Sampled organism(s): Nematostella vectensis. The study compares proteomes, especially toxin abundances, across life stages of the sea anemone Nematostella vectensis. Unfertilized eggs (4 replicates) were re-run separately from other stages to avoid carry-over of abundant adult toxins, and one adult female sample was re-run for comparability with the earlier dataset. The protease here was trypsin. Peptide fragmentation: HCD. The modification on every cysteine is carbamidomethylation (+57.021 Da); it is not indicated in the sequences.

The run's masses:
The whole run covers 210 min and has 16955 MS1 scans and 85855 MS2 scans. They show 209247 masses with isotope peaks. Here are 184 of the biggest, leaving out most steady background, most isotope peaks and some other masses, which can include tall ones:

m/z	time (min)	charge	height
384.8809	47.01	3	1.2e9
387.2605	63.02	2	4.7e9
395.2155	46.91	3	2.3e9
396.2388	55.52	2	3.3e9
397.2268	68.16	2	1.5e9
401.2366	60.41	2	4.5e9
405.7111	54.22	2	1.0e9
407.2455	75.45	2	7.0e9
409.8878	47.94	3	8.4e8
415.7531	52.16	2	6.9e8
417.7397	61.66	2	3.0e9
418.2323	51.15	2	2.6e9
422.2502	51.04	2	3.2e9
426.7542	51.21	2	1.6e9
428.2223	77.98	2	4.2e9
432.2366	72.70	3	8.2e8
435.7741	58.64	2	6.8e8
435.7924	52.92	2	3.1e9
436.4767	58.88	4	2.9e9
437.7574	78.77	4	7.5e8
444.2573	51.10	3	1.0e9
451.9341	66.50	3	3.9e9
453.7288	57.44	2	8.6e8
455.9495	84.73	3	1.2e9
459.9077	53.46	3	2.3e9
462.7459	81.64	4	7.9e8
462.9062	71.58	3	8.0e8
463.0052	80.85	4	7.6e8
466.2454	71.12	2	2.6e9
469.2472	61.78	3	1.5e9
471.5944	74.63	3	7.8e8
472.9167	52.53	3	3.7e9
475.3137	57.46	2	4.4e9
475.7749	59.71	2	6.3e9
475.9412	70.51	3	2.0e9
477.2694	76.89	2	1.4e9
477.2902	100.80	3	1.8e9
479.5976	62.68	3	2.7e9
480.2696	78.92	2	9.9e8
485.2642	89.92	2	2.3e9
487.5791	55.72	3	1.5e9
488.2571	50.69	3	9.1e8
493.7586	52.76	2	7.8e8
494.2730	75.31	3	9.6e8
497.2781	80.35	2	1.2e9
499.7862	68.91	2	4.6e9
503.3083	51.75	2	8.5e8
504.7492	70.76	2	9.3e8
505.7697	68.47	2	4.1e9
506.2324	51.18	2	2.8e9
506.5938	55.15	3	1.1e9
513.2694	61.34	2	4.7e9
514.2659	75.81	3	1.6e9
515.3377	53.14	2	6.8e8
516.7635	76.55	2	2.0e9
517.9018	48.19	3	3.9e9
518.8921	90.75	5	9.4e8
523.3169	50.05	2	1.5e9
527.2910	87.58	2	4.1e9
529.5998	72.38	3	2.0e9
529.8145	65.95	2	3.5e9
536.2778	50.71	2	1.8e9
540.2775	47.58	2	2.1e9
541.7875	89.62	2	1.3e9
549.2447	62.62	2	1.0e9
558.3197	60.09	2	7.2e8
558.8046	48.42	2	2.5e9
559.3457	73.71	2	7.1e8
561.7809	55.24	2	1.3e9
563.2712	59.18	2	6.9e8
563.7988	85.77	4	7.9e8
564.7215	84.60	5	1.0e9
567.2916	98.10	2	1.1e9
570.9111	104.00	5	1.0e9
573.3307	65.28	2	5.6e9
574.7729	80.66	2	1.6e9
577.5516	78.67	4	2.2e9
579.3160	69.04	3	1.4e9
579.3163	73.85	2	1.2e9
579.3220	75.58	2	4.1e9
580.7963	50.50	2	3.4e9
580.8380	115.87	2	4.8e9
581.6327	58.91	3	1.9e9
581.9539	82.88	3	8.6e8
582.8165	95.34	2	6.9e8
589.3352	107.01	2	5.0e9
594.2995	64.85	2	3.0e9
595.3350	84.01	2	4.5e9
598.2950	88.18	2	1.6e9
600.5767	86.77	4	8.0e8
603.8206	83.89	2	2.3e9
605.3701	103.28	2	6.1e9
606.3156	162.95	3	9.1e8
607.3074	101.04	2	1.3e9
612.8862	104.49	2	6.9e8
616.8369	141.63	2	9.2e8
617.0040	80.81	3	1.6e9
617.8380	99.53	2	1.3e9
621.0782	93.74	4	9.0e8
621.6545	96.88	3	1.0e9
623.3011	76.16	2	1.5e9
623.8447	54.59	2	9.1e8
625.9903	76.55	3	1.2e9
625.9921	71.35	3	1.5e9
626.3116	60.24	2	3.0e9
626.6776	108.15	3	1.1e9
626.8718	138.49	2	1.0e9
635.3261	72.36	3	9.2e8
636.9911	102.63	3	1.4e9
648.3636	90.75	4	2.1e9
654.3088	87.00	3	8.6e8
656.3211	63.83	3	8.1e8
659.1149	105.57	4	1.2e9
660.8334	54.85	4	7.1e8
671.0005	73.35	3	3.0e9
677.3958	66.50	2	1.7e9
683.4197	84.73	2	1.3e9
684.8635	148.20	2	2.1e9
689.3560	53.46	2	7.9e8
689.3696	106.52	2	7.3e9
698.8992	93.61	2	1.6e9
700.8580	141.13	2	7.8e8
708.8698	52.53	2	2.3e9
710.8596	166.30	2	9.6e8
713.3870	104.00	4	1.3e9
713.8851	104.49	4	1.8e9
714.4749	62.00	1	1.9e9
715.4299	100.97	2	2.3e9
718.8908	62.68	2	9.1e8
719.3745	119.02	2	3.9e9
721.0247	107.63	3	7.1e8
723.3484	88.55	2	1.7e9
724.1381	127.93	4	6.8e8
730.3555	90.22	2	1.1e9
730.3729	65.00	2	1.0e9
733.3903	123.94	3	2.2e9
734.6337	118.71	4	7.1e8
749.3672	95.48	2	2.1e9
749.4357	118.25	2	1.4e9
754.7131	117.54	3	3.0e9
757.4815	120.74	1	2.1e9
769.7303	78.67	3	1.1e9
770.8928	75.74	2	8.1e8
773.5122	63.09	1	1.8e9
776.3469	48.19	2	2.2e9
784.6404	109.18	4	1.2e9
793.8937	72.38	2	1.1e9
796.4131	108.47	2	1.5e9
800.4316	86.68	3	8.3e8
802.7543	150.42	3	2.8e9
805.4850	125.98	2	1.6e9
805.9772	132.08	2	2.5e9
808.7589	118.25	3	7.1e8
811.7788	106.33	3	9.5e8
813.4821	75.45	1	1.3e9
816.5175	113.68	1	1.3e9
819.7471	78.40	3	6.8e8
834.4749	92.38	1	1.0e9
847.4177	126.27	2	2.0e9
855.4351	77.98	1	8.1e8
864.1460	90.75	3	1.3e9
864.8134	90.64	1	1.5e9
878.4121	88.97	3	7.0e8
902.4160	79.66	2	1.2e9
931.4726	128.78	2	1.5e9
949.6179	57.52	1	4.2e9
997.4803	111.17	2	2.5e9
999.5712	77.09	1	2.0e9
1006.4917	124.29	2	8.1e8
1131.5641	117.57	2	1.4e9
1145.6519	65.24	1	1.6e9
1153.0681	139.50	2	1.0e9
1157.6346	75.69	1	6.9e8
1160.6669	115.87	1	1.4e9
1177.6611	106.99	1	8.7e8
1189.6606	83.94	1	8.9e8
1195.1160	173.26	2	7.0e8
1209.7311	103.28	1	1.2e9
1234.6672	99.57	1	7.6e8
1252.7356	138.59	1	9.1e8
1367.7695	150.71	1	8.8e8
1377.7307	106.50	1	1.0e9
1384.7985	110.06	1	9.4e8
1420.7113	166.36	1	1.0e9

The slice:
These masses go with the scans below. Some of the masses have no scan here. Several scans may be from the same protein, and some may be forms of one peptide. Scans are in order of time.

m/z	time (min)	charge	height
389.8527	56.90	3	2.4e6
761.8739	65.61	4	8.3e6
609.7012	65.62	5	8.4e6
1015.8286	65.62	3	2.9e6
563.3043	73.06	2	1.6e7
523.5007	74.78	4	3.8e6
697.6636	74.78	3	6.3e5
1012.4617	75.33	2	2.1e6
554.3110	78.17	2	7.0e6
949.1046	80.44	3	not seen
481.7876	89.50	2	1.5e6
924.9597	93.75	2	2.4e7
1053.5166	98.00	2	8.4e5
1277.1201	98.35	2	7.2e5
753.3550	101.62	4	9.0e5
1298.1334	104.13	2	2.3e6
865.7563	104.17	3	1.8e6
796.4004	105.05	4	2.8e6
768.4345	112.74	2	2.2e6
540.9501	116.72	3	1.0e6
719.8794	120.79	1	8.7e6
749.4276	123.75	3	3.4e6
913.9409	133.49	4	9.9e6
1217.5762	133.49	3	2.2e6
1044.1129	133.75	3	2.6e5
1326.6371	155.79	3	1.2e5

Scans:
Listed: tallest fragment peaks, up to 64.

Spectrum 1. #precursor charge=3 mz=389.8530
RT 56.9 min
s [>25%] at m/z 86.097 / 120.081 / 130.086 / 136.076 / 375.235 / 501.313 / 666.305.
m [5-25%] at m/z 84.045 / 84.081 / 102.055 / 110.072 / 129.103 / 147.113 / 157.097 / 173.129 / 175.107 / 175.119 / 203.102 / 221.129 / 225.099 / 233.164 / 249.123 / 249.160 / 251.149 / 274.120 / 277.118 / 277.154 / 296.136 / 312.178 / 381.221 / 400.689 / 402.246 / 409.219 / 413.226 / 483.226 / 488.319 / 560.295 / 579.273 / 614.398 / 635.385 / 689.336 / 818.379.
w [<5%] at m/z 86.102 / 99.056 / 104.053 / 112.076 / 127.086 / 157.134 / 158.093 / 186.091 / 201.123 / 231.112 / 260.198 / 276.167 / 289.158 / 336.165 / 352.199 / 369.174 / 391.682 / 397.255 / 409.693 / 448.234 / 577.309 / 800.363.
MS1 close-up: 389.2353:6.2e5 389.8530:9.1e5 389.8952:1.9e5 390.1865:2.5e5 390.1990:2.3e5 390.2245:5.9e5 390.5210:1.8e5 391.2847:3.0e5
Fragment matches: 175.119: y1+; 312.178: y2+; 413.226: y3+; 560.295: y4+; 689.336: y5+; 818.379: y6+; 409.693: y6++; 483.226: y7++; 203.102: b2+; 158.093: y1-NH3+; 336.165: y5-H2O++; 800.363: y6-H2O+; 400.689: y6-H2O++; 175.107: a2+; 84.045: immonium E-H2O; 102.055: immonium E; 110.072: immonium H; 120.081: immonium F
Proposed peptide: TTFEEFTHR
Est. probability: 99%
Source protein: MPN domain-containing protein (NEMVEDRAFT_v1g185061, A7S335)

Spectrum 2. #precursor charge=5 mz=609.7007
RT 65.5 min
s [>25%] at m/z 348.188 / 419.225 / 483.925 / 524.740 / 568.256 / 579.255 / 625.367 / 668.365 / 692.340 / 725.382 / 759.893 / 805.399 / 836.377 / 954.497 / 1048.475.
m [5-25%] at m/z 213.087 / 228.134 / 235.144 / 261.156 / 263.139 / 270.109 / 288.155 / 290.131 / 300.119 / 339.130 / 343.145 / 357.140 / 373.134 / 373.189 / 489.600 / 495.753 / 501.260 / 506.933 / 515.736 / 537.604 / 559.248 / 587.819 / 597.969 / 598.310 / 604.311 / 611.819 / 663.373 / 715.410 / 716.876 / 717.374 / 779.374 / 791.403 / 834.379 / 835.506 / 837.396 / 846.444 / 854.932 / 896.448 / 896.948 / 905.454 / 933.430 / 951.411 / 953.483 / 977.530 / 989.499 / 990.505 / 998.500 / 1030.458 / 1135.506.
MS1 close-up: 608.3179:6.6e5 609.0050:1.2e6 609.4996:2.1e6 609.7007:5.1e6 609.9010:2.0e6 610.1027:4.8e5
Fragment matches: 261.156: y3+; 348.188: y4+; 419.225: y5+; 579.255: y6+; 290.131: y6++; 692.340: y7+; 779.374: y8+; 951.411: y10+; 1048.475: y11+; 524.740: y11++; 1135.506: y12+; 568.256: y12++; 611.819: b11++; 668.365: b12++; 725.382: b13++; 483.925: b13+++; 805.399: b14++; 854.932: b15++; 905.454: b16++; 998.500: b18++; 1030.458: y11-H2O+; 515.736: y11-H2O++; 559.248: y12-H2O++; 716.876: b13-NH3++; 896.448: b16-H2O++; 896.948: b16-NH3++; 989.499: b18-H2O++; 213.087: int. PD; 228.134: int. LN; 270.109: int. PDG; 288.155: int. TVS; 300.119: int. SPD; 357.140: int. SPDG; 717.374: b13-NH3++ 13C
Proposed peptide: LKTNHIGHTGYLNCVTVSPDGSLCASGGK at M+1
Est. probability: 99%
Source protein: Small ribosomal subunit protein RACK1 (NEMVEDRAFT_v1g167953, A7S9A5)

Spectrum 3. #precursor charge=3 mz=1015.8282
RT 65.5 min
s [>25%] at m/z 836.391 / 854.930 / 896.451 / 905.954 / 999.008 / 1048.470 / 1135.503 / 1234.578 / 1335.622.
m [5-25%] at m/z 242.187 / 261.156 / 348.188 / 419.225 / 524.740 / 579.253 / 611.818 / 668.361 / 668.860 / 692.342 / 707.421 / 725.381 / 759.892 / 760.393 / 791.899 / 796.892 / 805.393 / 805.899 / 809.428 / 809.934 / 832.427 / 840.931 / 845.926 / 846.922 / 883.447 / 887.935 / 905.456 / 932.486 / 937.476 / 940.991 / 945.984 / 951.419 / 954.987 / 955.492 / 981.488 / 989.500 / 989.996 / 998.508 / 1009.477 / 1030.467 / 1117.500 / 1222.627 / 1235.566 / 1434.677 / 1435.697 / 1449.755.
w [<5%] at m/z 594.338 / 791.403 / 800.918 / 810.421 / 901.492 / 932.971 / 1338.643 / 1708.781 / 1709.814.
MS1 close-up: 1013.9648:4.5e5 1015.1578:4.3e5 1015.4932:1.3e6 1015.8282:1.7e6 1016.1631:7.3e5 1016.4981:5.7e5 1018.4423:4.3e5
Fragment matches: 261.156: y3+; 348.188: y4+; 419.225: y5+; 579.253: y6+; 692.342: y7+; 836.391: y9+; 951.419: y10+; 1048.470: y11+; 524.740: y11++; 1135.503: y12+; 1234.578: y13+; 1335.622: y14+; 1434.677: y15+; 1708.781: y17+; 242.187: b2+; 594.338: b5+; 707.421: b6+; 901.492: b8+; 1222.627: b11+; 611.818: b11++; 668.361: b12++; 1449.755: b13+; 725.381: b13++; 805.393: b14++; 854.930: b15++; 905.456: b16++; 954.987: b17++; 998.508: b18++; 1030.467: y11-H2O+; 1117.500: y12-H2O+; 796.892: b14-NH3++; 845.926: b15-H2O++; 896.451: b16-H2O++; 945.984: b17-H2O++; 989.500: b18-H2O++; 989.996: b18-NH3++; 1009.477: precursor-NH3+++; 668.860: b12++ 13C; 805.899: b14++ 13C; 905.954: b16++ 13C; 955.492: b17++ 13C; 999.008: b18++ 13C
Proposed peptide: LKTNHIGHTGYLNCVTVSPDGSLCASGGK at M+2
Est. probability: 99%
Source protein: Small ribosomal subunit protein RACK1 (NEMVEDRAFT_v1g167953, A7S9A5)

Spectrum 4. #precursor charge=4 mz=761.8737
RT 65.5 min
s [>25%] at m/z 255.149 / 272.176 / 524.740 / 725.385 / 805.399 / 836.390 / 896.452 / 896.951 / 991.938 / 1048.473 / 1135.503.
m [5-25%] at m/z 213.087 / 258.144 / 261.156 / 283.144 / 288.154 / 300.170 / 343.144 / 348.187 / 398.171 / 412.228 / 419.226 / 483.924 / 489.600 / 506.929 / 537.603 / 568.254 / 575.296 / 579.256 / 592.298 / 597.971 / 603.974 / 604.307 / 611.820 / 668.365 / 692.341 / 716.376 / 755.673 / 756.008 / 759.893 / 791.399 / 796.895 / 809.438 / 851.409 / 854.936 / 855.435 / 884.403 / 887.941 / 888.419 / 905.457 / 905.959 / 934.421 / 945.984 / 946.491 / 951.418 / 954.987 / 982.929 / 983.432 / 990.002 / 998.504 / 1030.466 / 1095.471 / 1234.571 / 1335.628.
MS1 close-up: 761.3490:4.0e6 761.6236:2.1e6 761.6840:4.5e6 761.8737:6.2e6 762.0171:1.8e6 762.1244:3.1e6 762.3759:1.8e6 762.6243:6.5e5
Fragment matches: 261.156: y3+; 348.187: y4+; 419.226: y5+; 579.256: y6+; 692.341: y7+; 836.390: y9+; 951.418: y10+; 1048.473: y11+; 524.740: y11++; 1135.503: y12+; 568.254: y12++; 1234.571: y13+; 1335.628: y14+; 611.820: b11++; 668.365: b12++; 725.385: b13++; 483.924: b13+++; 805.399: b14++; 854.936: b15++; 905.457: b16++; 603.974: b16+++; 954.987: b17++; 998.504: b18++; 1030.466: y11-H2O+; 716.376: b13-H2O++; 796.895: b14-NH3++; 896.452: b16-H2O++; 896.951: b16-NH3++; 945.984: b17-H2O++; 946.491: b17-NH3++; 990.002: b18-NH3++; 213.087: int. PD; 258.144: int. GSL; 288.154: int. TVS; 604.307: b16+++ 13C; 855.435: b15++ 13C; 905.959: b16++ 13C
Proposed peptide: LKTNHIGHTGYLNCVTVSPDGSLCASGGK at M+1
Est. probability: 99%
Source protein: Small ribosomal subunit protein RACK1 (NEMVEDRAFT_v1g167953, A7S9A5)

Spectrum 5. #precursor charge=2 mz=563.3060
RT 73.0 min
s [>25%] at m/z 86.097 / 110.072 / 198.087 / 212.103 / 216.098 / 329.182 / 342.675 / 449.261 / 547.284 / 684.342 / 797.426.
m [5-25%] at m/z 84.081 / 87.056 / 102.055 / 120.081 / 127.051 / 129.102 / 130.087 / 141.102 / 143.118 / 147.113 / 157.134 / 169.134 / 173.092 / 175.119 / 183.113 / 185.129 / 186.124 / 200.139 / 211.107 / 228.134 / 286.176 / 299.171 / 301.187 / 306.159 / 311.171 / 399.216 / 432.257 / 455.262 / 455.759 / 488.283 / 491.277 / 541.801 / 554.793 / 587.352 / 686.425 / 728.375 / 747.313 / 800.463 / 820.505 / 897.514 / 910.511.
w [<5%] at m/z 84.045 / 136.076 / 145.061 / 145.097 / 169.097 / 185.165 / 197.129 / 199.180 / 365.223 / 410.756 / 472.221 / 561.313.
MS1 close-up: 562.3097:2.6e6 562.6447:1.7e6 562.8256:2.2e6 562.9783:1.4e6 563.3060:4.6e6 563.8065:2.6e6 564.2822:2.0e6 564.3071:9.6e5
Fragment matches: 147.113: y1+; 301.187: y3+; 455.262: y5+; 228.134: y5++; 728.375: y7+; 185.129: b2+; 299.171: b3+; 129.102: y1-H2O+; 130.087: y1-NH3+; 157.134: a2+; 554.793: precursor-NH3++; 212.103: int. PGG; 84.081: immonium K-NH3; 86.097: immonium L/I; 87.056: immonium N
Proposed peptide: ALNVCIPGGPK
Est. probability: 98%
Source protein: MPN domain-containing protein (NEMVEDRAFT_v1g185061, A7S335)

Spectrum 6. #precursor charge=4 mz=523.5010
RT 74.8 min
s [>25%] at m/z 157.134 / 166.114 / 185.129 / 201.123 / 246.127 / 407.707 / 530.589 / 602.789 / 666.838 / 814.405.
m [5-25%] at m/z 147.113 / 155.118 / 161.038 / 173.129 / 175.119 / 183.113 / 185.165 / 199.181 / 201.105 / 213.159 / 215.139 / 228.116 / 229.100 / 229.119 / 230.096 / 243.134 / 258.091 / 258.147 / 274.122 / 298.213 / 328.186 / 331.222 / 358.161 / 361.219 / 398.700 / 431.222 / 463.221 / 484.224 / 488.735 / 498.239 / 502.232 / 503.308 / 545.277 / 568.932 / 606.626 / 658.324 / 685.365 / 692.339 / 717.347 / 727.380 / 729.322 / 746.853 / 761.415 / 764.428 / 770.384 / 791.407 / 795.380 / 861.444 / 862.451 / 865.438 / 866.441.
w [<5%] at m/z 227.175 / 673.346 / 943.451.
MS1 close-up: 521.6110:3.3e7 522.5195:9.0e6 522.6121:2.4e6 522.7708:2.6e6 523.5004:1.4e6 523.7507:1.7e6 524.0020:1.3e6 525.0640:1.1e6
Fragment matches: 175.119: y1+; 331.222: y2+; 166.114: y2++; 861.444: y7+; 431.222: y7++; 488.735: y8++; 545.277: y9++; 602.789: y10++; 666.838: y11++; 746.853: y12++; 498.239: y12+++; 795.380: y13++; 530.589: y13+++; 568.932: y14+++; 606.626: y15+++; 274.122: b2+; 502.232: b4+; 658.324: y11-NH3++; 484.224: b4-H2O+; 246.127: a2+; 157.134: int. AI-CO; 185.129: int. AI; 199.181: int. IL-CO; 201.123: int. LD-CO; 227.175: int. IL; 229.119: int. LD; 230.096: int. PC-CO; 258.091: int. PC; 729.322: int. PCKDID
Proposed peptide: CILDPCKDIDCAAIDRR
Est. probability: 99%
Source protein: REJ domain-containing protein (NEMVEDRAFT_v1g246031, A7SLH6)

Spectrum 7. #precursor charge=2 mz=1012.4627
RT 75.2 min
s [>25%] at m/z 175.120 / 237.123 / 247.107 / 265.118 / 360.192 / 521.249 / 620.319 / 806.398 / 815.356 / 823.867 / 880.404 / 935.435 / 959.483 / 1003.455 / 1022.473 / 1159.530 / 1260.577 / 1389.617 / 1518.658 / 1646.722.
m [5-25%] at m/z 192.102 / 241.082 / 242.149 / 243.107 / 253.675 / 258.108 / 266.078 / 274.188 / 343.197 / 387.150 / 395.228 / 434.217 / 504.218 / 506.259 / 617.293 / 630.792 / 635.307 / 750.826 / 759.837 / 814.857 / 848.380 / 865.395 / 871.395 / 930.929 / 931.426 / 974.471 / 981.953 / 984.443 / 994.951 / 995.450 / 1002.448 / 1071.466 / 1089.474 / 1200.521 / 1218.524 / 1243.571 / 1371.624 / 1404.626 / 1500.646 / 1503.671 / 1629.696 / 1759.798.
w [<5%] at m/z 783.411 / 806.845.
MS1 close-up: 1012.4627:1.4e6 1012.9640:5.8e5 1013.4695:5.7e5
Fragment matches: 175.120: y1+; 274.188: y2+; 434.217: y3+; 521.249: y4+; 620.319: y5+; 806.398: y6+; 935.435: y7+; 1022.473: y8+; 1159.530: y9+; 1260.577: y10+; 630.792: y10++; 1389.617: y11+; 1518.658: y12+; 759.837: y12++; 1646.722: y13+; 823.867: y13++; 1759.798: y14+; 880.404: y14++; 930.929: y15++; 265.118: b2+; 506.259: b4+; 635.307: b5+; 865.395: b7+; 1002.448: b8+; 1089.474: b9+; 1218.524: b10+; 1503.671: b12+; 504.218: y4-NH3+; 1371.624: y11-H2O+; 1500.646: y12-H2O+; 750.826: y12-H2O++; 1629.696: y13-NH3+; 814.857: y13-H2O++; 815.356: y13-NH3++; 871.395: y14-H2O++; 247.107: b2-H2O+; 360.192: b3-H2O+; 617.293: b5-H2O+; 984.443: b8-H2O+; 1071.466: b9-H2O+; 1200.521: b10-H2O+; 237.123: a2+; 1003.455: precursor-H2O++; 242.149: int. IQ; 258.108: int. QE; 343.197: int. TIQ; 387.150: int. QEE
Proposed peptide: YTIQEETHSEWVSCVR
Est. probability: 99%
Source protein: Small ribosomal subunit protein RACK1 (NEMVEDRAFT_v1g167953, A7S9A5)

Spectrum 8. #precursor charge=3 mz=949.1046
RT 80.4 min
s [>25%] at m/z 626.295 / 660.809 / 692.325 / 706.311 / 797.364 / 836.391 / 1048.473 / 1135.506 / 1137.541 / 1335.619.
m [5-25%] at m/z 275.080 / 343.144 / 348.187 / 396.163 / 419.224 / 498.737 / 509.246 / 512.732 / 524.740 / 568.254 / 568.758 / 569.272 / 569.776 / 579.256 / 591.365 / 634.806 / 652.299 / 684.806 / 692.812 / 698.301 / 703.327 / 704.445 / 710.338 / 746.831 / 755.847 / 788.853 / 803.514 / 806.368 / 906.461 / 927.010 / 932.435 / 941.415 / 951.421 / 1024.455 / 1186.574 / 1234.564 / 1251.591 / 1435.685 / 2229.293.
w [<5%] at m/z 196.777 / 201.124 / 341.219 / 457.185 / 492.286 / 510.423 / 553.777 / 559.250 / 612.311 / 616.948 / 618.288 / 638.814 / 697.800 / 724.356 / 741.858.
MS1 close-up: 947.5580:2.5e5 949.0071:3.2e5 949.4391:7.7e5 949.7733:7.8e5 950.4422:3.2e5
Fragment matches: 348.187: y4+; 419.224: y5+; 579.256: y6+; 836.391: y9+; 951.421: y10+; 1048.473: y11+; 524.740: y11++; 1135.506: y12+; 568.254: y12++; 1234.564: y13+; 1335.619: y14+; 396.163: b3+; 509.246: b4+; 703.327: b6+; 1024.455: b9+; 512.732: b9++; 1137.541: b10+; 569.272: b10++; 1251.591: b11+; 626.295: b11++; 706.311: b12++; 755.847: b13++; 806.368: b14++; 559.250: y12-H2O++; 788.853: y16-H2O++; 697.800: b12-NH3++; 797.364: b14-H2O++; 201.124: int. VT; 275.080: int. NC; 569.776: b10++ 13C; 698.301: b12-NH3++ 13C
Proposed peptide: (carb)-TNHIGHTGYLNCVTVSPDGSLCASGGK
Est. probability: 80%
Could also be: none of these (20%)
Source protein: Small ribosomal subunit protein RACK1 (NEMVEDRAFT_v1g167953, A7S9A5), if the peptide is right

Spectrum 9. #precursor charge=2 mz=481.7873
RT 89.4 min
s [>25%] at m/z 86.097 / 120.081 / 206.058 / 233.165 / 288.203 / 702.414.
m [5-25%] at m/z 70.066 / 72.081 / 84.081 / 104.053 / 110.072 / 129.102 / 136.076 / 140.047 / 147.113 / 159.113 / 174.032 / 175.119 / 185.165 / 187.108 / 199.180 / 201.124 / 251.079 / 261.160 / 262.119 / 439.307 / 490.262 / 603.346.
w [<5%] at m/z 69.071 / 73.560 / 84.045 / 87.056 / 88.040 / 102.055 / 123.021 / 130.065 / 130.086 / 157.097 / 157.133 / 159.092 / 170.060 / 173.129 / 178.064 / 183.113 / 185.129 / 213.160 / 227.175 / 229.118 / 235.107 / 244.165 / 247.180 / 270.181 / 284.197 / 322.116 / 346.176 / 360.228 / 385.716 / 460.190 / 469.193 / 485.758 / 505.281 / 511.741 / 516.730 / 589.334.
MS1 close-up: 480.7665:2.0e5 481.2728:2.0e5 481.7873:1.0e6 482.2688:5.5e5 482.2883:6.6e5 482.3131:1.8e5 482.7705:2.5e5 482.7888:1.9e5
Fragment matches: 175.119: y1+; 288.203: y2+; 490.262: y4+; 603.346: y5+; 702.414: y6+; 261.160: b2+; 360.228: b3+; 233.165: a2+; 173.129: int. IS-CO; 183.113: int. IS-H2O; 185.165: int. IV-CO; 201.124: int. IS; 213.160: int. IV; 229.118: int. DL; 72.081: immonium V; 86.097: immonium L/I; 88.040: immonium D; 120.081: immonium F
Proposed peptide: FIVISDLR
Est. probability: 95%
Source protein: MPN domain-containing protein (NEMVEDRAFT_v1g185061, A7S335)

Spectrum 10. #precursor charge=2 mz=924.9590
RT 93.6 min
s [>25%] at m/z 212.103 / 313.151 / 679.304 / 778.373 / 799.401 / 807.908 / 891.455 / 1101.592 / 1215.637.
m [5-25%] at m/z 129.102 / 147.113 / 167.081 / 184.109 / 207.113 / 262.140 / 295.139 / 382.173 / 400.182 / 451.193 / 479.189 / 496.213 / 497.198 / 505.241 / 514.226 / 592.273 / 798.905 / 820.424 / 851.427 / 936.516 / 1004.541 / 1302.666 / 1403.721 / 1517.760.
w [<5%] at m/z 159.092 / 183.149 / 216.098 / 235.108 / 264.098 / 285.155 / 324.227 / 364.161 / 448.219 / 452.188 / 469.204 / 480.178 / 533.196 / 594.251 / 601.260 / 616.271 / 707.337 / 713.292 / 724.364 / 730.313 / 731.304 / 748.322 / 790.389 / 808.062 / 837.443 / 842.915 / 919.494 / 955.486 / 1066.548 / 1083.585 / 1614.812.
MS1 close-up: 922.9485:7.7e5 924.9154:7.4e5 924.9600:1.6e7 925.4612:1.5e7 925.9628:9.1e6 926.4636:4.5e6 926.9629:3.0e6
Fragment matches: 147.113: y1+; 262.140: y2+; 448.219: y3+; 505.241: y4+; 592.273: y5+; 679.304: y6+; 778.373: y7+; 891.455: y8+; 1004.541: y9+; 1101.592: y10+; 1215.637: y11+; 1302.666: y12+; 1403.721: y13+; 1517.760: y14+; 1614.812: y15+; 807.908: y15++; 851.427: y16++; 235.108: b2+; 748.322: b7+; 129.102: y1-H2O+; 1083.585: y10-H2O+; 798.905: y15-H2O++; 799.401: y15-NH3++; 842.915: y16-NH3++; 616.271: b6-H2O+; 730.313: b7-H2O+; 731.304: b7-NH3+; 207.113: a2+; 184.109: int. PN-CO; 212.103: int. PN; 216.098: int. NT; 295.139: int. PNT-H2O; 313.151: int. PNT; 324.227: int. PII; 400.182: int. SPNT; 514.226: int. PNTSN; 159.092: immonium W
Proposed peptide: FSPNTSNPIIVSSGWDK
Est. probability: 99%
Source protein: Small ribosomal subunit protein RACK1 (NEMVEDRAFT_v1g167953, A7S9A5)

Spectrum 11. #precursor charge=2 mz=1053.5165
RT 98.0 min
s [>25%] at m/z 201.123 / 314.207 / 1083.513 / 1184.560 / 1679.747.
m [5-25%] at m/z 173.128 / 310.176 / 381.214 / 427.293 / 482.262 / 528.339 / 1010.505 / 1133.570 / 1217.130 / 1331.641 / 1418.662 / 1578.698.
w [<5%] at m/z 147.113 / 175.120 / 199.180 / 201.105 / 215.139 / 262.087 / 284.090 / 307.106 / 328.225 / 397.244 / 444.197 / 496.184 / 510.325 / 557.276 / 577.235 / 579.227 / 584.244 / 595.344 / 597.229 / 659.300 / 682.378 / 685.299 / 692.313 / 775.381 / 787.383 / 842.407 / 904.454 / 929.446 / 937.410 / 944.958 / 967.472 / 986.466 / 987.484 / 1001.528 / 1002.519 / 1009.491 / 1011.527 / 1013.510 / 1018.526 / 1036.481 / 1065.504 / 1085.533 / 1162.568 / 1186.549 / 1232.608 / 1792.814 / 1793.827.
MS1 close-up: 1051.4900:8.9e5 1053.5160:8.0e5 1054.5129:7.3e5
Fragment matches: 147.113: y1+; 310.176: y2+; 381.214: y3+; 482.262: y4+; 595.344: y5+; 682.378: y6+; 842.407: y7+; 929.446: y8+; 986.466: y9+; 1083.513: y10+; 1184.560: y11+; 1331.641: y12+; 1418.662: y13+; 1578.698: y14+; 1679.747: y15+; 1792.814: y16+; 201.123: b2+; 314.207: b3+; 427.293: b4+; 528.339: b5+; 1065.504: y10-H2O+; 510.325: b5-H2O+; 904.454: b8-H2O+; 173.128: a2+; 215.139: int. IT; 262.087: int. TC; 328.225: int. IIT; 496.184: int. TCSF; 1793.827: y16+ 13C
Proposed peptide: TVIITCSFTPGSCSLTAYK
Est. probability: 99%
Source protein: MPN domain-containing protein (NEMVEDRAFT_v1g185061, A7S335)

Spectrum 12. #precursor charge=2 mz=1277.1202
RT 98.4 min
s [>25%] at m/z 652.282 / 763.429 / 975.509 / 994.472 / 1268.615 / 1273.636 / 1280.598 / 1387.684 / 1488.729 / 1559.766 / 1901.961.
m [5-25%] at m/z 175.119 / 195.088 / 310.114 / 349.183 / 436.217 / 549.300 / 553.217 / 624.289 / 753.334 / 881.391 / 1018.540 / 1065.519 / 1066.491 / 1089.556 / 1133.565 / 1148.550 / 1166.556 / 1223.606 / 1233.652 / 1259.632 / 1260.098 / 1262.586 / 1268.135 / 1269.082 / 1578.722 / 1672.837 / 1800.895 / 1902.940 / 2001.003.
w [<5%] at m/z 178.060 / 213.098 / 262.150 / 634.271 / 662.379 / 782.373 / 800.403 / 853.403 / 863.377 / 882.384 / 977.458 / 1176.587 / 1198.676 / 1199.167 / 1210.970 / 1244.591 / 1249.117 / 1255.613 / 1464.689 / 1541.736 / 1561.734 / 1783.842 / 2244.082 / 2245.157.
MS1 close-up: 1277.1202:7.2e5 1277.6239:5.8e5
Fragment matches: 175.119: y1+; 262.150: y2+; 349.183: y3+; 436.217: y4+; 549.300: y5+; 662.379: y6+; 763.429: y7+; 975.509: y9+; 1089.556: y10+; 1176.587: y11+; 1273.636: y12+; 1387.684: y13+; 1488.729: y14+; 1559.766: y15+; 1672.837: y16+; 1800.895: y17+; 1901.961: y18+; 2001.003: y19+; 195.088: b2+; 310.114: b3+; 553.217: b5+; 652.282: b6+; 753.334: b7+; 881.391: b8+; 994.472: b9+; 1065.519: b10+; 1166.556: b11+; 1280.598: b12+; 1464.689: b14+; 1578.722: b15+; 1255.613: y12-H2O+; 1541.736: y15-H2O+; 634.271: b6-H2O+; 863.377: b8-H2O+; 977.458: b9-NH3+; 1148.550: b11-H2O+; 1262.586: b12-H2O+; 624.289: a6+; 1268.615: precursor-NH3++
Proposed peptide: GHN(deam)GWVTQIATNPSNPDTILSSSR
Est. probability: 99%
Source protein: Small ribosomal subunit protein RACK1 (NEMVEDRAFT_v1g167953, A7S9A5)

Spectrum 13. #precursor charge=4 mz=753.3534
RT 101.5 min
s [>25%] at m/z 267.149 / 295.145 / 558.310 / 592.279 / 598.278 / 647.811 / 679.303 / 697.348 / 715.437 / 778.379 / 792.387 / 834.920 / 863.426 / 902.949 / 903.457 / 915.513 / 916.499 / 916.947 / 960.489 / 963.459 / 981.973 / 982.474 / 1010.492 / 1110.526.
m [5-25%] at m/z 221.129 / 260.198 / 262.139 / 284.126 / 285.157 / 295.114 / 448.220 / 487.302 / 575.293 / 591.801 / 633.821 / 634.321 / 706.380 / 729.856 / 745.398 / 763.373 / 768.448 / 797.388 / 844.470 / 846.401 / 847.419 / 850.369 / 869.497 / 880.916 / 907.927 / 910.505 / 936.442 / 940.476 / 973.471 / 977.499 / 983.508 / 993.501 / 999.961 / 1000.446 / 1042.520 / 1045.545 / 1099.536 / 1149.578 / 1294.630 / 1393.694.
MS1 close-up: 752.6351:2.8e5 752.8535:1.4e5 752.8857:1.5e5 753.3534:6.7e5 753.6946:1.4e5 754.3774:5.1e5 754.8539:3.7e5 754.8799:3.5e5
Fragment matches: 262.139: y2+; 448.220: y3+; 592.279: y5+; 679.303: y6+; 792.387: y7+; 863.426: y8+; 1010.492: y9+; 993.501: b9+; 598.278: b11++; 1294.630: b12+; 647.811: b12++; 1393.694: b13+; 697.348: b13++; 999.961: b19++; 846.401: y8-NH3+; 797.388: b15-H2O++
Proposed peptide: SLTGHNHFVSDVVMSSDGQFALSGSWDK at M+2
Est. probability: 90%
Source protein: Small ribosomal subunit protein RACK1 (NEMVEDRAFT_v1g167953, A7S9A5)

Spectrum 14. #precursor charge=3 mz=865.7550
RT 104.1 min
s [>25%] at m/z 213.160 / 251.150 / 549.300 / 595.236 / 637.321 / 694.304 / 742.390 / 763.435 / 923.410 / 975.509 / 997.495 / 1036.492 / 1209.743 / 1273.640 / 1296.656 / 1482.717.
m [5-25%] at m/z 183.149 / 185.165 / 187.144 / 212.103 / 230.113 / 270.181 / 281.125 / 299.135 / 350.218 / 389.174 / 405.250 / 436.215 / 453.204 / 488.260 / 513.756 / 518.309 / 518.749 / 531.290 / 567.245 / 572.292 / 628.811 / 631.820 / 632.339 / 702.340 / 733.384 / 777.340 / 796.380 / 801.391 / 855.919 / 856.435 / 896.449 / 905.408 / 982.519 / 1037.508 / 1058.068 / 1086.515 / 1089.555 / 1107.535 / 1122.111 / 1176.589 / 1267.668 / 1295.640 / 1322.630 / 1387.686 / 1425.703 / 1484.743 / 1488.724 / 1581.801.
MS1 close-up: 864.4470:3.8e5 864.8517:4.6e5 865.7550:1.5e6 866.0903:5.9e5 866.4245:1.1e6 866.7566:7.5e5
Relative to scan 12, this peptide measures about 42.02 Da heavier. Recurring here: that scan's y5+, y7+, y9+, y10+, y11+, y12+, y13+ and y14+. Shifted by that mass: that scan's b5+ to 595.236, b6+ to 694.304, b8+ to 923.410, b9+ to 1036.492, b10+ to 1107.535.
Fragment matches: 436.215: y4+; 549.300: y5+; 763.435: y7+; 975.509: y9+; 488.260: y9++; 1089.555: y10+; 1176.589: y11+; 1273.640: y12+; 637.321: y12++; 1387.686: y13+; 1488.724: y14+; 595.236: b5+; 694.304: b6+; 923.410: b8+; 1036.492: b9+; 518.749: b9++; 1107.535: b10+; 1322.630: b12+; 531.290: y5-H2O+; 628.811: y12-NH3++; 777.340: b7-H2O+; 389.174: b7-H2O++; 905.408: b8-H2O+; 453.204: b8-H2O++; 567.245: a5+; 212.103: int. NP; 230.113: int. TQ; 281.125: int. NPS-H2O; 299.135: int. NPS
Proposed peptide: (carb)-GHNGWVTQIATNPSNPDTILSSSR
Est. probability: 80%
Could also be: none of these (20%)
Source protein: Small ribosomal subunit protein RACK1 (NEMVEDRAFT_v1g167953, A7S9A5), if the peptide is right

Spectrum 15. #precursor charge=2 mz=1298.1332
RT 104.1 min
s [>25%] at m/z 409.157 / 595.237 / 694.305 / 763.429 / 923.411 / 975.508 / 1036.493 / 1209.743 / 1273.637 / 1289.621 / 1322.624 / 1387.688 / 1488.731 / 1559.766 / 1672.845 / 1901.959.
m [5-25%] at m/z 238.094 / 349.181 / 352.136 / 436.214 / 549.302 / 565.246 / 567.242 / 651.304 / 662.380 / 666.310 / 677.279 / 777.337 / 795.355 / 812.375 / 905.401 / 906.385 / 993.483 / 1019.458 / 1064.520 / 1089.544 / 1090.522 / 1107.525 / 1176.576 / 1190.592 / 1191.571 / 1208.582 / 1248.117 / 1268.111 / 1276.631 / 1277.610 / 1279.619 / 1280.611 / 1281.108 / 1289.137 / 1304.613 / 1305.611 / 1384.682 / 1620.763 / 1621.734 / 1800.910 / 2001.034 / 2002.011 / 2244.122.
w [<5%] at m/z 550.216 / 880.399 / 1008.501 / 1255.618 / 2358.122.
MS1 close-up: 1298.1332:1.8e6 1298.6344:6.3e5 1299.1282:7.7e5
Against scan 12, this peptide measures about 42.03 Da heavier. Shared peaks include that scan's y12+, y13+, y14+, y15+, y16+, y17+, y18+ and y19+. Shifted by that mass: scan 12's b3+ to 352.136, b5+ to 595.237, b6+ to 694.305, b7+ to 795.355, b8+ to 923.411.
Fragment matches: 349.181: y3+; 436.214: y4+; 549.302: y5+; 662.380: y6+; 763.429: y7+; 975.508: y9+; 1089.544: y10+; 1176.576: y11+; 1273.637: y12+; 1387.688: y13+; 1488.731: y14+; 1559.766: y15+; 1672.845: y16+; 1800.910: y17+; 1901.959: y18+; 2001.034: y19+; 2244.122: y21+; 1248.117: y23++; 238.094: b2+; 352.136: b3+; 409.157: b4+; 595.237: b5+; 694.305: b6+; 795.355: b7+; 923.411: b8+; 1036.493: b9+; 1107.525: b10+; 1208.582: b11+; 1322.624: b12+; 1620.763: b15+; 1255.618: y12-H2O+; 677.279: b6-NH3+; 777.337: b7-H2O+; 905.401: b8-H2O+; 906.385: b8-NH3+; 1019.458: b9-NH3+; 1304.613: b12-H2O+; 1305.611: b12-NH3+; 567.242: a5+; 666.310: a6+; 1008.501: a9+; 1289.137: precursor-H2O++; 1289.621: precursor-NH3++
Proposed peptide: (carb)-GHNGWVTQIATNPSNPDTILSSSR
Est. probability: 90%
Source protein: Small ribosomal subunit protein RACK1 (NEMVEDRAFT_v1g167953, A7S9A5)

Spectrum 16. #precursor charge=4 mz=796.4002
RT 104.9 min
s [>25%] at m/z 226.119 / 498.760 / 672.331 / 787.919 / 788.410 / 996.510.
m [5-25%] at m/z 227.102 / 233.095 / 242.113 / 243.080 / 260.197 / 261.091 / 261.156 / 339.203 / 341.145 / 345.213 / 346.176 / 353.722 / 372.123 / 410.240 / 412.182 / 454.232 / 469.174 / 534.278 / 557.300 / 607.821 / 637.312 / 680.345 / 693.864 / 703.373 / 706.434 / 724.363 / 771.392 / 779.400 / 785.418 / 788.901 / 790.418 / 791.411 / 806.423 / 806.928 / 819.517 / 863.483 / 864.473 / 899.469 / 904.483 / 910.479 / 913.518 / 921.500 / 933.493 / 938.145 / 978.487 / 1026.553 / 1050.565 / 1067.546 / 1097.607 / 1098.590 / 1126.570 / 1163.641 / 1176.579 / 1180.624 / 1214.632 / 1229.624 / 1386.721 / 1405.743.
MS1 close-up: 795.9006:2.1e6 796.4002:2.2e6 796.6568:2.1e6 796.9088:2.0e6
Fragment matches: 557.300: y5+; 771.392: y7+; 899.469: y8+; 996.510: y9+; 498.760: y9++; 1067.546: y10+; 534.278: y10++; 1180.624: y11+; 1405.743: y13+; 703.373: y13++; 261.091: b2+; 978.487: y9-H2O+; 243.080: b2-H2O+; 372.123: b3-H2O+; 469.174: b4-H2O+; 233.095: a2+; 339.203: int. LPQ; 341.145: int. PNE; 410.240: int. PQLA; 412.182: int. APQD; 454.232: int. PNEL
Proposed peptide: EMEPLGWIHTQPNELPQLAPQDVTTHAK at M+2
Est. probability: 80%
Could also be: EMEPLGWIHTQPN(deam)ELPQLAPQDVTTHAK at M+1 (5%); none of these (15%)
Source protein: MPN domain-containing protein (NEMVEDRAFT_v1g185061, A7S335)

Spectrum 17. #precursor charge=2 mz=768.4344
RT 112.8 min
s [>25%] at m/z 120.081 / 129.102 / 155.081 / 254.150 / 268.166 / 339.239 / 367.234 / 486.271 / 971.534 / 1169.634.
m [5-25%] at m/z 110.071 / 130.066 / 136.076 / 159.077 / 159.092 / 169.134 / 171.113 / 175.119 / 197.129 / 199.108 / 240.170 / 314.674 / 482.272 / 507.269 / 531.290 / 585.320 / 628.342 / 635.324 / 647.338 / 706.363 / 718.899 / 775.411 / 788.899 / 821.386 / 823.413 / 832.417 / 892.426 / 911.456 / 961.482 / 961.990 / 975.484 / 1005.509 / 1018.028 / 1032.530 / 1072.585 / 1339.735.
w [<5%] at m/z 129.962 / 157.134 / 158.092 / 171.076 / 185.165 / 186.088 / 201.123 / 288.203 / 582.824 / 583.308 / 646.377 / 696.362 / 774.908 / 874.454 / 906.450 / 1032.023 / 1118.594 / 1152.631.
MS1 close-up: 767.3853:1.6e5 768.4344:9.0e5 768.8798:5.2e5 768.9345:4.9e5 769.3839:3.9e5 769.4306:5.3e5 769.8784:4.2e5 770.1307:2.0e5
Fragment matches: 175.119: y1+; 288.203: y2+; 775.411: y6+; 971.534: y8+; 486.271: y8++; 1072.585: y9+; 1169.634: y10+; 585.320: y10++; 1339.735: y12+; 718.899: y13++; 197.129: b2+; 254.150: b3+; 367.234: b4+; 158.092: y1-NH3+; 169.134: a2+; 339.239: a4+; 268.166: int. PGL
Proposed peptide: VPGLPTPVENMILR
Est. probability: 99%
Source protein: MPN domain-containing protein (NEMVEDRAFT_v1g185061, A7S335)

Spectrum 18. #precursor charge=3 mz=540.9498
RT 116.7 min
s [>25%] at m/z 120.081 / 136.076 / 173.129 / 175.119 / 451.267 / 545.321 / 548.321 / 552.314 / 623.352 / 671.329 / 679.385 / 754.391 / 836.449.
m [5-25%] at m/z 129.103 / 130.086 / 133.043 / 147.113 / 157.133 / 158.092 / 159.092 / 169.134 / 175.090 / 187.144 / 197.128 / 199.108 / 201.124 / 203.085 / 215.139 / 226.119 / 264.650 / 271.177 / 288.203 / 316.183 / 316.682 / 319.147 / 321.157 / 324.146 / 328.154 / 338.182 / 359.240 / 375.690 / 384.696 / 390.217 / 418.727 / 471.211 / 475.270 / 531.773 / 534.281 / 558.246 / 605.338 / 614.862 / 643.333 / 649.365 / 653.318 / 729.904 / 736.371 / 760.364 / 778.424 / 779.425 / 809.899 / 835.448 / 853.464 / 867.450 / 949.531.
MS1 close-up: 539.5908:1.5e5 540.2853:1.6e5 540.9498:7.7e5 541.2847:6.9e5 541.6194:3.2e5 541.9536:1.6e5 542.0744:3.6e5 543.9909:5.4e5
Fragment matches: 175.119: y1+; 338.182: y2+; 451.267: y3+; 552.314: y4+; 623.352: y5+; 754.391: y6+; 853.464: y7+; 324.146: b2+; 471.211: b3+; 558.246: b4+; 671.329: b5+; 384.696: b6++; 867.450: b7+; 158.092: y1-NH3+; 321.157: y2-NH3+; 605.338: y5-H2O+; 835.448: y7-H2O+; 653.318: b5-H2O+; 375.690: b6-H2O++; 643.333: a5+; 169.134: int. PV-CO; 173.129: int. SL-CO; 175.090: int. MA-CO; 187.144: int. TL-CO; 197.128: int. PV; 201.124: int. SL; 203.085: int. MA; 215.139: int. TL; 120.081: immonium F; 136.076: immonium Y; 159.092: immonium W
Proposed peptide: WHFSLPVMATLYR
Est. probability: 99%
Source protein: MPN domain-containing protein (NEMVEDRAFT_v1g185061, A7S335)

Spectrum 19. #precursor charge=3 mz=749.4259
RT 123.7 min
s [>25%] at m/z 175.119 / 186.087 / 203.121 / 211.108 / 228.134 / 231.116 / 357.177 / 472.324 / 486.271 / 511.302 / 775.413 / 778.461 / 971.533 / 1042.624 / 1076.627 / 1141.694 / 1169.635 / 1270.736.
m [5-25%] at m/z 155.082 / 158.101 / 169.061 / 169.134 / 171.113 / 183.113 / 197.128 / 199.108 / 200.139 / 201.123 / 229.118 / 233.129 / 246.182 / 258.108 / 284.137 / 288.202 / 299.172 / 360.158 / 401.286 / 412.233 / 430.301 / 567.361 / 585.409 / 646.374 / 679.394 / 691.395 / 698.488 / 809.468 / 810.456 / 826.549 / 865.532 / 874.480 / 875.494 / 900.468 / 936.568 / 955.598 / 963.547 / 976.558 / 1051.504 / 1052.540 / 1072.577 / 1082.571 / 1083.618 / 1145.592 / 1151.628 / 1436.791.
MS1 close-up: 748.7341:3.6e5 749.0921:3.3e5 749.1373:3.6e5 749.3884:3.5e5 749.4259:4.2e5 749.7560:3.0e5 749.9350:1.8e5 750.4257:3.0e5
Fragment matches: 175.119: y1+; 288.202: y2+; 401.286: y3+; 646.374: y5+; 775.413: y6+; 874.480: y7+; 971.533: y8+; 486.271: y8++; 1072.577: y9+; 1169.635: y10+; 1436.791: y13+; 186.087: b2+; 299.172: b3+; 809.468: b7+; 963.547: b9+; 1076.627: b10+; 1151.628: y10-H2O+; 169.061: b2-NH3+; 412.233: int. PWK; 511.302: int. PWKV
Proposed peptide: ANIPWKVPGLPTPVENMILR at M+1
Est. probability: 99%
Source protein: MPN domain-containing protein (NEMVEDRAFT_v1g185061, A7S335)

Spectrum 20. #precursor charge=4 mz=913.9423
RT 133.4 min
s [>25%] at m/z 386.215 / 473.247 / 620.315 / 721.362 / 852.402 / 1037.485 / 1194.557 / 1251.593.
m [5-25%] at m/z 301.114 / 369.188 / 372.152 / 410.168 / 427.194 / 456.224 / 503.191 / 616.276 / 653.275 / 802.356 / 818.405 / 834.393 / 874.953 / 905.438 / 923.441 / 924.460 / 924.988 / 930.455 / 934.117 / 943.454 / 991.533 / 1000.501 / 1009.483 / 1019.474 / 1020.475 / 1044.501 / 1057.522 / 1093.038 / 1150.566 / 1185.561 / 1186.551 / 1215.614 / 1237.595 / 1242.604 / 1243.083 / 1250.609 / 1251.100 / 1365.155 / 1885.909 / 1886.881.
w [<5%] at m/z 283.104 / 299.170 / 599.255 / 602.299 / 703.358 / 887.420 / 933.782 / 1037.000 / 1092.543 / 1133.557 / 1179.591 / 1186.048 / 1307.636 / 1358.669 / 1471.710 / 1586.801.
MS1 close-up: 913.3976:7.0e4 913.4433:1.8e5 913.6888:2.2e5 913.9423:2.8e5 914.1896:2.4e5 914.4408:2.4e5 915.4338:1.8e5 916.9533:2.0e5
Fragment matches: 386.215: y3+; 473.247: y4+; 620.315: y5+; 721.362: y6+; 852.402: y7+; 923.441: y8+; 1037.485: y9+; 1150.566: y10+; 301.114: b3+; 372.152: b4+; 503.191: b5+; 616.276: b6+; 802.356: b7+; 1194.557: b22++; 1251.100: b23++; 834.393: b23+++; 1307.636: b24++; 933.782: b26+++; 369.188: y3-NH3+; 456.224: y4-NH3+; 602.299: y5-H2O+; 703.358: y6-H2O+; 905.438: y8-H2O+; 1019.474: y9-H2O+; 1358.669: y25-H2O++; 283.104: b3-H2O+; 599.255: b6-NH3+; 299.170: int. INA; 934.117: b26+++ 13C; 1020.475: y9-H2O+ 13C; 1251.593: b23++ 13C
Proposed peptide: DGQAMLWDLNDGKHLYTLSGGDIINAMTFSPNR at M+2
Est. probability: 90%
Source protein: Small ribosomal subunit protein RACK1 (NEMVEDRAFT_v1g167953, A7S9A5)

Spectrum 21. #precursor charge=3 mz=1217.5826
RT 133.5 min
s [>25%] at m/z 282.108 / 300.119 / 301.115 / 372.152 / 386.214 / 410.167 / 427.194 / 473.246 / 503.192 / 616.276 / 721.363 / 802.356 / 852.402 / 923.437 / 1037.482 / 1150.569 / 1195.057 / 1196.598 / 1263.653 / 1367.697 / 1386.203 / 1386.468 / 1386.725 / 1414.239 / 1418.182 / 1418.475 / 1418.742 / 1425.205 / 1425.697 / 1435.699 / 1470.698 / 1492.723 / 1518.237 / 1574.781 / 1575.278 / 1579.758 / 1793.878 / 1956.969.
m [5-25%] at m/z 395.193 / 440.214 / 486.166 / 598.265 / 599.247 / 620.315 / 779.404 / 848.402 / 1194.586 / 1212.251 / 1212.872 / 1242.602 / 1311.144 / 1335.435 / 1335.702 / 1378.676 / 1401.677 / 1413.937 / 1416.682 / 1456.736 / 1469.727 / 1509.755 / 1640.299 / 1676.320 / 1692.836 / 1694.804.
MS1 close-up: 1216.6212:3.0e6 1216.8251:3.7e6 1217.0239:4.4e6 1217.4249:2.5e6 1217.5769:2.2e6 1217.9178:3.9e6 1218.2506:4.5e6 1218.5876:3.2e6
Fragment matches: 386.214: y3+; 473.246: y4+; 620.315: y5+; 721.363: y6+; 852.402: y7+; 923.437: y8+; 1037.482: y9+; 1150.569: y10+; 1263.653: y11+; 1378.676: y12+; 1435.699: y13+; 1492.723: y14+; 1579.758: y15+; 1692.836: y16+; 1793.878: y17+; 1196.598: y22++; 1311.144: y24++; 1425.205: y26++; 1518.237: y27++; 1574.781: y28++; 1640.299: y29++; 301.115: b3+; 372.152: b4+; 503.192: b5+; 616.276: b6+; 802.356: b7+; 1694.804: b15+; 1416.682: y26-NH3++; 486.166: b5-NH3+; 598.265: b6-H2O+; 599.247: b6-NH3+; 1425.697: y26++ 13C; 1575.278: y28++ 13C
Proposed peptide: DGQAMLWDLNDGKHLYTLSGGDIINAMTFSPNR
Est. probability: 99%
Source protein: Small ribosomal subunit protein RACK1 (NEMVEDRAFT_v1g167953, A7S9A5)

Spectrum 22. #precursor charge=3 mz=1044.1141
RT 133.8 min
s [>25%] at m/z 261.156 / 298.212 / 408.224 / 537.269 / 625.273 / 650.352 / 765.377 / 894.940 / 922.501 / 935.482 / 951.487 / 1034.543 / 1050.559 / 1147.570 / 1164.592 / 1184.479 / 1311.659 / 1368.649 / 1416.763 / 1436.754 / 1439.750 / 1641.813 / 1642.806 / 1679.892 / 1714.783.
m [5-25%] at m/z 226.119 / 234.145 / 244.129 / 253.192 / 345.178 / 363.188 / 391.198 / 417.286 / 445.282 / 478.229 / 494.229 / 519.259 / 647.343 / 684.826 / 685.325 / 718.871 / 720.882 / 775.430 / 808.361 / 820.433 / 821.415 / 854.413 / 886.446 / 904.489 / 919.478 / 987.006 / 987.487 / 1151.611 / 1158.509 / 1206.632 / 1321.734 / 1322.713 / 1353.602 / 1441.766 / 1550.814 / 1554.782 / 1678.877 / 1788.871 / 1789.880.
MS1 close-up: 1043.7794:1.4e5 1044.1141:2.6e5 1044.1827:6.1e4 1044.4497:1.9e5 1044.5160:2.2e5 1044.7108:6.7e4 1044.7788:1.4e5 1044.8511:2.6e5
Fragment matches: 234.145: y2+; 363.188: y3+; 494.229: y4+; 625.273: y5+; 1184.479: y10+; 345.178: y3-H2O+
Proposed peptide: WCQGINNLQDVWETAEGECNVMMESK at M+2
Est. probability: 55%
Could also be: none of these (45%)
Source protein: MPN domain-containing protein (NEMVEDRAFT_v1g185061, A7S335), if the peptide is right

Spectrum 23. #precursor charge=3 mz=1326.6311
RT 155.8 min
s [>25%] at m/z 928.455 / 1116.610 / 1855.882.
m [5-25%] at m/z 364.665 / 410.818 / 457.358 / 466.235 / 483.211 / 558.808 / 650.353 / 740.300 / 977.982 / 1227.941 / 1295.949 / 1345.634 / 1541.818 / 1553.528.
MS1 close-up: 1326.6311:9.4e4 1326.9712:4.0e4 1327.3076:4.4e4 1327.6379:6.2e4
Fragment matches: 466.235: y4+; 650.353: y6+; 1116.610: y11+; 558.808: y11++; 1541.818: y15+; 1855.882: y18+; 928.455: y18++; 977.982: y19++
Proposed peptide: SFESADWNSALGNMGALLSAVPCGPVNDPVQAAAITSMK at M+1
Est. probability: 30%
Could also be: SFESADWN(deam)SALGNMGALLSAVPCGPVNDPVQAAAITSMK (15%); SFESADWNSALGN(deam)MGALLSAVPCGPVNDPVQAAAITSMK (15%); none of these (40%)
Source protein: REJ domain-containing protein (NEMVEDRAFT_v1g246031, A7SLH6), if the peptide is right

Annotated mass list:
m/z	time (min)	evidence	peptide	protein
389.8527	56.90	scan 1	TTFEEFTHR	MPN domain-containing protein (A7S335)
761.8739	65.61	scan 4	LKTNHIGHTGYLNCVTVSPDGSLCASGGK at M+1	Small ribosomal subunit protein RACK1 (A7S9A5)
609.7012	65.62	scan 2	LKTNHIGHTGYLNCVTVSPDGSLCASGGK at M+1	Small ribosomal subunit protein RACK1 (A7S9A5)
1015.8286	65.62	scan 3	LKTNHIGHTGYLNCVTVSPDGSLCASGGK at M+2	Small ribosomal subunit protein RACK1 (A7S9A5)
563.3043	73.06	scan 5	ALNVCIPGGPK	MPN domain-containing protein (A7S335)
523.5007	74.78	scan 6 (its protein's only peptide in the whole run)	CILDPCKDIDCAAIDRR	REJ domain-containing protein (A7SLH6) (rests on one peptide)
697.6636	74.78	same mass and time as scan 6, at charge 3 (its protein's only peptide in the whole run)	CILDPCKDIDCAAIDRR	REJ domain-containing protein (A7SLH6) (rests on one peptide)
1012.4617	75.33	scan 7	YTIQEETHSEWVSCVR	Small ribosomal subunit protein RACK1 (A7S9A5)
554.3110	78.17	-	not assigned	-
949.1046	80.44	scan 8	(carb)-TNHIGHTGYLNCVTVSPDGSLCASGGK (uncertain)	Small ribosomal subunit protein RACK1 (A7S9A5), if the peptide is right
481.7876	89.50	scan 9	FIVISDLR	MPN domain-containing protein (A7S335)
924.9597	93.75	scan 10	FSPNTSNPIIVSSGWDK	Small ribosomal subunit protein RACK1 (A7S9A5)
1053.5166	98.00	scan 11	TVIITCSFTPGSCSLTAYK	MPN domain-containing protein (A7S335)
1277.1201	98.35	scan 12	GHN(deam)GWVTQIATNPSNPDTILSSSR	Small ribosomal subunit protein RACK1 (A7S9A5)
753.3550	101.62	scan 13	SLTGHNHFVSDVVMSSDGQFALSGSWDK at M+2	Small ribosomal subunit protein RACK1 (A7S9A5)
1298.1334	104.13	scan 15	(carb)-GHNGWVTQIATNPSNPDTILSSSR	Small ribosomal subunit protein RACK1 (A7S9A5)
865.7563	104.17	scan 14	(carb)-GHNGWVTQIATNPSNPDTILSSSR (uncertain)	Small ribosomal subunit protein RACK1 (A7S9A5), if the peptide is right
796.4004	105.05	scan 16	EMEPLGWIHTQPNELPQLAPQDVTTHAK at M+2 (uncertain)	MPN domain-containing protein (A7S335)
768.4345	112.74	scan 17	VPGLPTPVENMILR	MPN domain-containing protein (A7S335)
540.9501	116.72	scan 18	WHFSLPVMATLYR	MPN domain-containing protein (A7S335)
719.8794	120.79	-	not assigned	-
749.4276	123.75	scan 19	ANIPWKVPGLPTPVENMILR at M+1	MPN domain-containing protein (A7S335)
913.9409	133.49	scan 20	DGQAMLWDLNDGKHLYTLSGGDIINAMTFSPNR at M+2	Small ribosomal subunit protein RACK1 (A7S9A5)
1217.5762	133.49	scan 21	DGQAMLWDLNDGKHLYTLSGGDIINAMTFSPNR	Small ribosomal subunit protein RACK1 (A7S9A5)
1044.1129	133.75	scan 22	WCQGINNLQDVWETAEGECNVMMESK at M+2 (uncertain)	MPN domain-containing protein (A7S335), if the peptide is right
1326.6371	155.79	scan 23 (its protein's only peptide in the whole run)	SFESADWNSALGNMGALLSAVPCGPVNDPVQAAAITSMK at M+1 (only a guess)	REJ domain-containing protein (A7SLH6), if the peptide is right (rests on one peptide)

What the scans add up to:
- Scans 1, 5, 9, 11, 16, 17, 18 and 19: 8 peptides of MPN domain-containing protein (NEMVEDRAFT_v1g185061, A7S335). These scans cover residues 167-179, 207-217, 661-680, 1141-1149, 2053-2060, 2110-2137 and 2150-2168 of its 2274 residues. Scan 22 may belong here too.
- Scans 2, 3, 4, 7, 10, 12, 13, 15, 20 and 21: 6 peptides of Small ribosomal subunit protein RACK1 (NEMVEDRAFT_v1g167953, A7S9A5). These scans cover residues 13-36, 58-85, 140-172 and 184-245 of its 315 residues. Scans 8 and 14 may belong here too.